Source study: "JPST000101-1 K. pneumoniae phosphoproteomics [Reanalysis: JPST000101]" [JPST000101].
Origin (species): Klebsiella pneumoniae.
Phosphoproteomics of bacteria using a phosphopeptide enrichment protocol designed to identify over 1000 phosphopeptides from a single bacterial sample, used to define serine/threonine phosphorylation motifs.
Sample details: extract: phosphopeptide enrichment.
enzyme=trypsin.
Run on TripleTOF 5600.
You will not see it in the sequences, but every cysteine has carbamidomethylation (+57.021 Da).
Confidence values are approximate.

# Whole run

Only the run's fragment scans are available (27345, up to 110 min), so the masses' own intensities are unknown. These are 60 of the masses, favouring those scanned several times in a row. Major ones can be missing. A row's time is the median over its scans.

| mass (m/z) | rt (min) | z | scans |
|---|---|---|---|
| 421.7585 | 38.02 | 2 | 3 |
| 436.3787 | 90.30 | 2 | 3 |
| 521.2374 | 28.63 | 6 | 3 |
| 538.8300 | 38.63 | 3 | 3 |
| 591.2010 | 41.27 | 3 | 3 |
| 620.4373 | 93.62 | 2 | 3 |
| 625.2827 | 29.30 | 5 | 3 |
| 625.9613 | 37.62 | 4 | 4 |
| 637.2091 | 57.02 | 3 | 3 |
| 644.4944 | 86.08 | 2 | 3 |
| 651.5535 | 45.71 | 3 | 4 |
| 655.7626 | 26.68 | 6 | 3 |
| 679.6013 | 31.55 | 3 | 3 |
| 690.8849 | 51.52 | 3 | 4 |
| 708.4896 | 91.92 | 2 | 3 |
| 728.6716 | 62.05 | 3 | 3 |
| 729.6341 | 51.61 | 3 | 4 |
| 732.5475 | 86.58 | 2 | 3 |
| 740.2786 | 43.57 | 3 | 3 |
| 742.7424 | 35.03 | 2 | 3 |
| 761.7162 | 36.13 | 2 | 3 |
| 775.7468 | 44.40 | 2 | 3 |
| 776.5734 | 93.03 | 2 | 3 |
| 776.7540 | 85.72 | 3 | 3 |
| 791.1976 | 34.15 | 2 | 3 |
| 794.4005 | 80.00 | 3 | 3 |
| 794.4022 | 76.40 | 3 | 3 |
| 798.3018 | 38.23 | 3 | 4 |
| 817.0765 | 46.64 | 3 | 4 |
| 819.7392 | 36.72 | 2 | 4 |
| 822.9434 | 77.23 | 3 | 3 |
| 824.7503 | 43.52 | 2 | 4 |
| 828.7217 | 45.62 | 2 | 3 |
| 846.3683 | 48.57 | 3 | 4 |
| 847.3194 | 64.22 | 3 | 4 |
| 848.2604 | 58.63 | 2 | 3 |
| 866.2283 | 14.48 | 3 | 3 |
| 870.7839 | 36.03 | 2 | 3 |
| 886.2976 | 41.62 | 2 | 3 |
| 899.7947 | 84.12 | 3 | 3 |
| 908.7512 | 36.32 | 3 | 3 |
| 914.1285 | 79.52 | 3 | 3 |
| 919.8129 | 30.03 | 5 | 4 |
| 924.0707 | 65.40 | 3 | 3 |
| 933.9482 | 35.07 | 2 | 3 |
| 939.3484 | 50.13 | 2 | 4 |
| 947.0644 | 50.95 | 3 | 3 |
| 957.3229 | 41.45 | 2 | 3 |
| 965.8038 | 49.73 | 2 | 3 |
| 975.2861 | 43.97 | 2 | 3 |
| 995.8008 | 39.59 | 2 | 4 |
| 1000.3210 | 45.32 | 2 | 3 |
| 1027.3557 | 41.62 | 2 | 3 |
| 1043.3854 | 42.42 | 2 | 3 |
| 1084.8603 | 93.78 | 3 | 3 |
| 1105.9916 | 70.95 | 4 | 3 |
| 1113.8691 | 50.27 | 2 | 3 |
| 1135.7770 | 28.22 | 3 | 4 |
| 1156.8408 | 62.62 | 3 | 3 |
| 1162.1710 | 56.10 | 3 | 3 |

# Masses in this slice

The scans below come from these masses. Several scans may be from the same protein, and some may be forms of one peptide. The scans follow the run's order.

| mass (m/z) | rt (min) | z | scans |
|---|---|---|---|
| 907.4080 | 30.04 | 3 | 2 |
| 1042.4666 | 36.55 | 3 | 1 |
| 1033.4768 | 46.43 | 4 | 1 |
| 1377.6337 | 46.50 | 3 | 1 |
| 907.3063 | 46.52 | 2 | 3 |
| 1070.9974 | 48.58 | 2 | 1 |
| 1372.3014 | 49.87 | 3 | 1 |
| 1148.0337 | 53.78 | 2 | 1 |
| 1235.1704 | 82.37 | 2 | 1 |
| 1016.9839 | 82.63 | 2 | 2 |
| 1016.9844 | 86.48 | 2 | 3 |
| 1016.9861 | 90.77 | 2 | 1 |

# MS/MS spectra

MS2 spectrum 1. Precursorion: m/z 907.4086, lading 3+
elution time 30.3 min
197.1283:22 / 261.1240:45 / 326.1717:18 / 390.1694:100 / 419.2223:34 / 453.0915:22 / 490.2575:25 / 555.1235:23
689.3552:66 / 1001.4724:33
Ranking:
1. LM[Oxidation]EIAQQQHAQQQAGS[Phospho]ADAQASNAK, probability 90%
Fragment ions: b2-CH4SO+ at 197.13; b2+ at 261.12; b3-CH4SO+ at 326.17; b3+ at 390.17; y4+ at 419.22; y5+ at 490.26; y7+ at 689.36; y11-H3PO4+ at 1001.47

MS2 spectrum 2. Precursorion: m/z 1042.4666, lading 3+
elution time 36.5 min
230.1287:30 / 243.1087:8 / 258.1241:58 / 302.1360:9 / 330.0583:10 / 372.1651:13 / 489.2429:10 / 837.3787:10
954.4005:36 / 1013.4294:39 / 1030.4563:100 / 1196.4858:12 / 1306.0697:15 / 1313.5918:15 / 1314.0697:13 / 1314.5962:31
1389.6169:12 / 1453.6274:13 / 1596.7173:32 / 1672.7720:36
Ranking:
1. AWNQPGNNGQDRDPWGSSKPGGNSEGNGNK, probability 60%
Fragment ions: a2+ at 230.13; int. NQ at 243.11; b2+ at 258.12; b3+ at 372.17; y5+ at 489.24; y11-NH3+ at 1013.43; y11+ at 1030.46; y26++ at 1313.59; y14-H2O+ at 1314.60; b13+ at 1453.63; y17+ at 1672.77

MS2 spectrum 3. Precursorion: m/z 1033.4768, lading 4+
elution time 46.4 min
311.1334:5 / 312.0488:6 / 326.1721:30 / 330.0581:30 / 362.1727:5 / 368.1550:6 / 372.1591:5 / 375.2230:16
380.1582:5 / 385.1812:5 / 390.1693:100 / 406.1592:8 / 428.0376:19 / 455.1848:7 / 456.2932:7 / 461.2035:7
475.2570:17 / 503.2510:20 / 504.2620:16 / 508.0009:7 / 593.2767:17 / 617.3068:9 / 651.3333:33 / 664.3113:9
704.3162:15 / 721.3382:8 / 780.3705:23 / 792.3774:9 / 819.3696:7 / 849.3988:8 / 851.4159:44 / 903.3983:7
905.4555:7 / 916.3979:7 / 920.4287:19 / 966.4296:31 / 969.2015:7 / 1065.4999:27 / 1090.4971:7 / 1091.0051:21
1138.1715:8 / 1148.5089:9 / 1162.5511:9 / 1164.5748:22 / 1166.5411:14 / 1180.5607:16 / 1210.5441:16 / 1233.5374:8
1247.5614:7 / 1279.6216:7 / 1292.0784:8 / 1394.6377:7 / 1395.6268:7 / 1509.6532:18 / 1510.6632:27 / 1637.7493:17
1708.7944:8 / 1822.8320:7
Ranking:
1. LM[Oxidation]EIAQQQHAQQQAGSADAQASNAKDDDVVDAEFEEVK, probability 90%
Fragment ions: y5++ at 326.17; a3+ at 362.17; b3-H2O+ at 372.16; y3+ at 375.22; int. QQQ at 385.18; b3+ at 390.17; int. EFE at 406.16; int. M[Oxidation]EIA at 461.20; a4+ at 475.26; b4+ at 503.25; y4+ at 504.26; y5+ at 651.33; y6+ at 780.37; y14++ at 819.37; y7+ at 851.42; y16-NH3++ at 903.40; y8+ at 966.43; y9+ at 1065.50; y20++ at 1090.50; y10+ at 1164.57; b10+ at 1166.54; b24++ at 1247.56; y11+ at 1279.62; y12+ at 1394.64; y13+ at 1509.65; y13+ 13C at 1510.66; y14+ at 1637.75; y15+ at 1708.79; y16+ at 1822.83

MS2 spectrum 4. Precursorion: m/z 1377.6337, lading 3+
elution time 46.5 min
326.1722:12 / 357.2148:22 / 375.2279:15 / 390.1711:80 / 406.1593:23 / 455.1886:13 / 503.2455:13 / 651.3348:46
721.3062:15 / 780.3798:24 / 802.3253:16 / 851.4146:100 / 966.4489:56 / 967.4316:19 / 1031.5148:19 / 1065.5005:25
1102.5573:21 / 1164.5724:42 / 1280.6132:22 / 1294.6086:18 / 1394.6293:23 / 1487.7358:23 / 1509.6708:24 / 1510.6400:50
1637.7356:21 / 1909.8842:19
The same neutral mass as scan 3, in a different charge state and at about the same time. Recurring here: scan 3's y6+, y7+, y8+, y9+, y10+, y12+, y13+ and y14+.
Ranking:
1. LM[Oxidation]EIAQQQHAQQQAGSADAQASNAKDDDVVDAEFEEVK, probability 90%
Fragment ions: y5++ at 326.17; y3-H2O+ at 357.21; y3+ at 375.23; b3+ at 390.17; int. EFE at 406.16; b4+ at 503.25; y5+ at 651.33; y6+ at 780.38; y7+ at 851.41; y8+ at 966.45; b18-H2O++ at 967.43; y9+ at 1065.50; b10-CH4SO+ at 1102.56; y10+ at 1164.57; b11+ at 1294.61; y12+ at 1394.63; y13+ at 1509.67; y14+ at 1637.74; y17+ at 1909.88

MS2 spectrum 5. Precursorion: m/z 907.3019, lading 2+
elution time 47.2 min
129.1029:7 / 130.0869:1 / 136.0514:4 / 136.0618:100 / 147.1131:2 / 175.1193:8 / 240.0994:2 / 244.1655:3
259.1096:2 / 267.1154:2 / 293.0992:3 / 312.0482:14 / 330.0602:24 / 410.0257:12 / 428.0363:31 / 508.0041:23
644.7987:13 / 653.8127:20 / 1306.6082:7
Ranking: unassigned

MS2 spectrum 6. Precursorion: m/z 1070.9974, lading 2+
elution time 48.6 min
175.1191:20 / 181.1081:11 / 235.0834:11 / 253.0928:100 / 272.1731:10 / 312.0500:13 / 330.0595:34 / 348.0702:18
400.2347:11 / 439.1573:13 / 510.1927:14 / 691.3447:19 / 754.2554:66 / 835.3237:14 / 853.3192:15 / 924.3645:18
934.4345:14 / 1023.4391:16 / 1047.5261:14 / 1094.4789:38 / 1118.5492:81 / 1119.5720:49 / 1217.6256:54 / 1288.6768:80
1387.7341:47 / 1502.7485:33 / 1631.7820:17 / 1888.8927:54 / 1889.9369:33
Ranking:
1. HDGEAEDVAVALNEQYQPR, probability 99%
Fragment ions: y1+ at 175.12; b2-H2O+ at 235.08; b2+ at 253.09; y2+ at 272.17; y3+ at 400.23; b4+ at 439.16; b5+ at 510.19; y5+ at 691.34; b7+ at 754.26; b8-H2O+ at 835.32; b8+ at 853.32; b9+ at 924.36; y7+ at 934.43; b10+ at 1023.44; y8+ at 1047.53; b11+ at 1094.48; y9+ at 1118.55; y10+ at 1217.63; y11+ at 1288.68; y12+ at 1387.73; y13+ at 1502.75; y14+ at 1631.78; y17+ at 1888.89

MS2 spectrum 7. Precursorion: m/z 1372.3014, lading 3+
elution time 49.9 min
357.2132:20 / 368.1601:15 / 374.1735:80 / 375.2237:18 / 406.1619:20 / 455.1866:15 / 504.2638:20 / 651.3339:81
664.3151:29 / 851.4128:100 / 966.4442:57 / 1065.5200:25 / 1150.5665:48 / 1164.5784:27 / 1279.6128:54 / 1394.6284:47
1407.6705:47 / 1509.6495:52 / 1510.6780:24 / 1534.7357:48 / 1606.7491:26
Against scan 3, this peptide measures about 16.00 Da lighter. Shared peaks include scan 3's y4+, y5+, y7+, y8+, y10+, y11+, y12+ and y13+. Moved by the same mass: scan 3's b3+ to 374.17, b10+ to 1150.57.
Ranking:
1. LMEIAQQQHAQQQAGSADAQASNAKDDDVVDAEFEEVK, probability 90%
Fragment ions: y3-H2O+ at 357.21; b3+ at 374.17; y3+ at 375.22; int. EFE at 406.16; y4+ at 504.26; y5+ at 651.33; y7+ at 851.41; y8+ at 966.44; b10+ at 1150.57; y10+ at 1164.58; y11+ at 1279.61; y12+ at 1394.63; y13+ at 1509.65; b13+ at 1534.74

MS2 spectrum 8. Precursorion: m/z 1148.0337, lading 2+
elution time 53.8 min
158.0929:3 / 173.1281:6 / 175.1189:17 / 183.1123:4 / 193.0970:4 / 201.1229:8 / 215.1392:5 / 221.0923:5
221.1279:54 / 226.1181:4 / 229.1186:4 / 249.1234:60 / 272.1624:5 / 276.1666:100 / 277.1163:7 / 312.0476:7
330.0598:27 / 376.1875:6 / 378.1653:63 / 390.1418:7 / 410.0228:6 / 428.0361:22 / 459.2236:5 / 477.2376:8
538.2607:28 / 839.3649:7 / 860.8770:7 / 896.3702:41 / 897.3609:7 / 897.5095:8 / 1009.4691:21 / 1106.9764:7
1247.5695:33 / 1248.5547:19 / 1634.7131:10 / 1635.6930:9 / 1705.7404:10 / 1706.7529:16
Ranking:
1. TFEVLATNGDTHLGGEDFDTR, probability 99%
Fragment ions: y1-NH3+ at 158.09; y1+ at 175.12; int. EV-CO at 201.12; a2+ at 221.13; int. EV at 229.12; b2+ at 249.12; y2+ at 276.17; int. FE at 277.12; int. FEV at 376.19; b3+ at 378.17; b4-H2O+ at 459.22; b4+ at 477.24; y4+ at 538.26; y7+ at 839.36; y8+ at 896.37; y9+ at 1009.47; y11+ at 1247.57; y15+ at 1634.71; y16+ at 1705.74; y16+ 13C at 1706.75

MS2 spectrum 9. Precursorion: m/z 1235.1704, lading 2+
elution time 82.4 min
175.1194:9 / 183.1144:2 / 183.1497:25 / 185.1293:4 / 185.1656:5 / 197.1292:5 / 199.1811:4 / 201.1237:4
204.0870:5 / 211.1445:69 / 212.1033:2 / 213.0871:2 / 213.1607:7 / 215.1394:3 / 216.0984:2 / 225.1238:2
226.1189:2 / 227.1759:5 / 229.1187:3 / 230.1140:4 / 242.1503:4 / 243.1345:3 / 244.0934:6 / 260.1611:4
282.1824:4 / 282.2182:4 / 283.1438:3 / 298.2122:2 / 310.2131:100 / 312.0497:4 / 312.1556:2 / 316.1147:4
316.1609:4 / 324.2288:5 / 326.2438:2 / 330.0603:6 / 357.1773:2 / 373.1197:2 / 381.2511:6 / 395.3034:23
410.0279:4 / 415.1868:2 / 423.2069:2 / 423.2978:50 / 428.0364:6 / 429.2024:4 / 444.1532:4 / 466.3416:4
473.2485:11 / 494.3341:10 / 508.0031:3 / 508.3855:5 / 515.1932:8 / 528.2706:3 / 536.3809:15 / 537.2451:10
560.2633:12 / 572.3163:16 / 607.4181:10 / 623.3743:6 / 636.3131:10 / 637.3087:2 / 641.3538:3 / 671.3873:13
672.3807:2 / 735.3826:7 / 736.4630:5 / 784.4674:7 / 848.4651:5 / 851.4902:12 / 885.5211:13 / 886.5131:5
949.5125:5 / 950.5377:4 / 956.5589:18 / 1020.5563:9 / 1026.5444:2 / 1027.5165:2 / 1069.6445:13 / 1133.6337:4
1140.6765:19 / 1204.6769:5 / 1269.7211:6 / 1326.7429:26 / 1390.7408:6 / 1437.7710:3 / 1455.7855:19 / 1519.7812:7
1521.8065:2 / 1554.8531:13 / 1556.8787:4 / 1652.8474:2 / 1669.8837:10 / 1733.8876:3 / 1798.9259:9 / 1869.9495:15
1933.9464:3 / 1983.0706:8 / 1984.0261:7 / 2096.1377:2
Ranking:
1. PLVIIAEDVEGEALATLVVNTM[Oxidation]R, probability 90%
Fragment ions: y1+ at 175.12; a2+ at 183.15; int. IA at 185.13; int. LV-CO at 185.17; int. TL-H2O at 197.13; int. II-CO at 199.18; int. VE-CO at 201.12; b2+ at 211.14; int. LV at 213.16; int. TL at 215.14; int. NT at 216.10; int. II at 227.18; int. VE at 229.12; a3+ at 282.22; int. IIA at 298.21; b3+ at 310.21; int. AED at 316.11; int. LVI at 326.24; a4+ at 395.30; y3+ at 423.21; b4+ at 423.30; y4-CH4SO+ at 473.25; a5+ at 508.39; b5+ at 536.38; y4+ at 537.25; y5-CH4SO+ at 572.32; b6+ at 607.42; y5+ at 636.31; y6-CH4SO+ at 671.39; y6+ at 735.38; b7+ at 736.46; y7-CH4SO+ at 784.47; y7+ at 848.47; b8+ at 851.49; y8-CH4SO+ at 885.52; y8+ at 949.51; y9-CH4SO+ at 956.56; y9+ at 1020.56; y10-CH4SO+ at 1069.64; y10+ at 1133.63; y11-CH4SO+ at 1140.68; y11+ at 1204.68; y12-CH4SO+ at 1269.72; y13-CH4SO+ at 1326.74; y13+ at 1390.74; y14-CH4SO+ at 1455.79; y14+ at 1519.78; y15-CH4SO+ at 1554.85; y16-CH4SO+ at 1669.88; y16+ at 1733.89; y17-CH4SO+ at 1798.93; y18-CH4SO+ at 1869.95; y18+ at 1933.95; y20-CH4SO+ at 2096.14

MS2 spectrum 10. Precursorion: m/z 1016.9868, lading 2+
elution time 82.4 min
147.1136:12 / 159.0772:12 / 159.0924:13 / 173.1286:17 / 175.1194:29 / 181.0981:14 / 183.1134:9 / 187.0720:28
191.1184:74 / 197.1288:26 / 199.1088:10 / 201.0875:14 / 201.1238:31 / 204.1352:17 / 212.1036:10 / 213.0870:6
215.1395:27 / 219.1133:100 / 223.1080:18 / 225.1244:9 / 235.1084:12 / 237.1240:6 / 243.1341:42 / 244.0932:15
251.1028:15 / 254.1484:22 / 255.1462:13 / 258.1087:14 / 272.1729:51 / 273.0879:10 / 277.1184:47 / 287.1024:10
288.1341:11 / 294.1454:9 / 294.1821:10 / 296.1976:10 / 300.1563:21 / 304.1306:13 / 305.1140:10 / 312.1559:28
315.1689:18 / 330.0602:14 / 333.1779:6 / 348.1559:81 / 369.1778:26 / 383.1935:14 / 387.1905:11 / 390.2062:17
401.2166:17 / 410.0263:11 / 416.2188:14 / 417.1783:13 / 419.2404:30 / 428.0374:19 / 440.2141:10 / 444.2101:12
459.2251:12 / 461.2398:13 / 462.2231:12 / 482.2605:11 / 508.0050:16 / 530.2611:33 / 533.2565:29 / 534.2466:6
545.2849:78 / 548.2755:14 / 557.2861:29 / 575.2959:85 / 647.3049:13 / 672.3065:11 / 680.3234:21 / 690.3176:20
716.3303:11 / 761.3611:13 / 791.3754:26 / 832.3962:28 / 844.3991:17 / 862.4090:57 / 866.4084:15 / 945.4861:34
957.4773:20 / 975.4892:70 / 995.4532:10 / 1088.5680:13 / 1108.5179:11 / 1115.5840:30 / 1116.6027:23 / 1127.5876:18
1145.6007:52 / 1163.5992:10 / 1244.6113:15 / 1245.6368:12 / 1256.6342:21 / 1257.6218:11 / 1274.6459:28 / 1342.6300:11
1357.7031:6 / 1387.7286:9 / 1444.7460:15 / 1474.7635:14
Ranking:
1. AFEISLEGIIATDSS[Phospho]FPR, probability 60%
2. AFEISLEGIIATDS[Phospho]SFPR, probability 40%
The fragments leave the site open.
Fragment ions (first sequence): y1+ at 175.12; a2+ at 191.12; b2+ at 219.11; y2-NH3+ at 255.15; y2+ at 272.17; int. LEG at 300.16; b3+ at 348.16; int. SLEG at 387.19; int. FEI at 390.21; y3+ at 419.24; b4+ at 461.24; b5-H2O+ at 530.26; b5+ at 548.28; y5-H3PO4+ at 575.30; y6-H3PO4+ at 690.32; y7-H3PO4+ at 791.38; y8-H3PO4+ at 862.41; y9-H3PO4+ at 975.49; y10-H3PO4+ at 1088.57; y11-H3PO4+ at 1145.60; y12-H3PO4+ at 1274.65; y13-H3PO4+ at 1387.73; y14-H3PO4+ at 1474.76

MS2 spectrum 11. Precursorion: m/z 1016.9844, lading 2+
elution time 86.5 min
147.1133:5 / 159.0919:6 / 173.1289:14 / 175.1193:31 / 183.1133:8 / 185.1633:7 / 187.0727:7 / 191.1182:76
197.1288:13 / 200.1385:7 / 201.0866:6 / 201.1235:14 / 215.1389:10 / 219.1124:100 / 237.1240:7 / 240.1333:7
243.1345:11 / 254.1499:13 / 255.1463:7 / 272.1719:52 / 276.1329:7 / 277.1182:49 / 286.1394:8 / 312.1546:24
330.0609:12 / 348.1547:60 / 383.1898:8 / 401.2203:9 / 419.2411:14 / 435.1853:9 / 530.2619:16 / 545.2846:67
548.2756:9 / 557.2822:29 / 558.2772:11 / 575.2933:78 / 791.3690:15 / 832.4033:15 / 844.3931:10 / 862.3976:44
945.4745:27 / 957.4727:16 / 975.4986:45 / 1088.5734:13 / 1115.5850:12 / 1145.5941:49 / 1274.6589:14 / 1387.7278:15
Ranking:
1. AFEISLEGIIATDSS[Phospho]FPR, probability 55%
2. AFEISLEGIIATDS[Phospho]SFPR, probability 40%
The fragments leave the site open.
Fragment ions (first sequence): int. IS-CO at 173.13; y1+ at 175.12; int. IS-H2O at 183.11; int. EG at 187.07; a2+ at 191.12; int. IS at 201.12; int. EI-CO at 215.14; b2+ at 219.11; int. EI at 243.13; y2-NH3+ at 255.15; y2+ at 272.17; int. FE at 277.12; b3+ at 348.15; y3+ at 419.24; b5-H2O+ at 530.26; b5+ at 548.28; y5-H3PO4+ at 575.29; y7-H3PO4+ at 791.37; y8-H3PO4+ at 862.40; y9-H3PO4+ at 975.50; y10-H3PO4+ at 1088.57; y11-H3PO4+ at 1145.59; y13-H3PO4+ at 1387.73

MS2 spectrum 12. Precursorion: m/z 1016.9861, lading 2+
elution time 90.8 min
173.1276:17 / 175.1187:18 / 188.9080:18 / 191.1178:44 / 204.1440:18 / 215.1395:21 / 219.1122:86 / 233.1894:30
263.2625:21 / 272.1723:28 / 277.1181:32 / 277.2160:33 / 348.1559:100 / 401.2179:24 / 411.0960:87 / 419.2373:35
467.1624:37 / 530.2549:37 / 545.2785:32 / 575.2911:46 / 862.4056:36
Ranking:
1. AFEISLEGIIATDSS[Phospho]FPR, probability 65%
2. AFEISLEGIIATDS[Phospho]SFPR, probability 25%
The fragments leave the site open.
Fragment ions (first sequence): y1+ at 175.12; a2+ at 191.12; b2+ at 219.11; y2+ at 272.17; int. FE at 277.12; b3+ at 348.16; y3+ at 419.24; b5-H2O+ at 530.25; y5-H3PO4+ at 575.29; y8-H3PO4+ at 862.41

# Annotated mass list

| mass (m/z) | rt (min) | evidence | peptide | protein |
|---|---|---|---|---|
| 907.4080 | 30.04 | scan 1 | LM[Oxidation]EIAQQQHAQQQAGS[Phospho]ADAQASNAK | dnaK |
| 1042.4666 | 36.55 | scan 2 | AWNQPGNNGQDRDPWGSSKPGGNSEGNGNK (uncertain) | hflK, if the peptide is right |
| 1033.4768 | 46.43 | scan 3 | LM[Oxidation]EIAQQQHAQQQAGSADAQASNAKDDDVVDAEFEEVK | dnaK |
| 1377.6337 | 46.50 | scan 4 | LM[Oxidation]EIAQQQHAQQQAGSADAQASNAKDDDVVDAEFEEVK | dnaK |
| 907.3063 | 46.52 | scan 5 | unknown | - |
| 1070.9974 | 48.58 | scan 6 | HDGEAEDVAVALNEQYQPR | glyS |
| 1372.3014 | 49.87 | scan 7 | LMEIAQQQHAQQQAGSADAQASNAKDDDVVDAEFEEVK | dnaK |
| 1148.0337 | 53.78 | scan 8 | TFEVLATNGDTHLGGEDFDTR | dnaK |
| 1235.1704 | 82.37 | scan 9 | PLVIIAEDVEGEALATLVVNTM[Oxidation]R | groEL |
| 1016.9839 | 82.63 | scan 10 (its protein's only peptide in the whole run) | AFEISLEGIIATDSS[Phospho]FPR (site uncertain) | Uncharacterized protein (A4GZH8) (rests on one peptide) |
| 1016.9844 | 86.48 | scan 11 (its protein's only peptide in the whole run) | AFEISLEGIIATDSS[Phospho]FPR (site uncertain) | Uncharacterized protein (A4GZH8) (rests on one peptide) |
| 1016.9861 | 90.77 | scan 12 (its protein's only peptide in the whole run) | AFEISLEGIIATDSS[Phospho]FPR (site uncertain) | Uncharacterized protein (A4GZH8) (rests on one peptide) |

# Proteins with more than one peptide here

- Scans 1, 3, 4, 7 and 8: 3 peptides of Chaperone protein DnaK (dnaK, A6T4F4). These scans cover residues 215-235 and 598-635 of its 638 residues.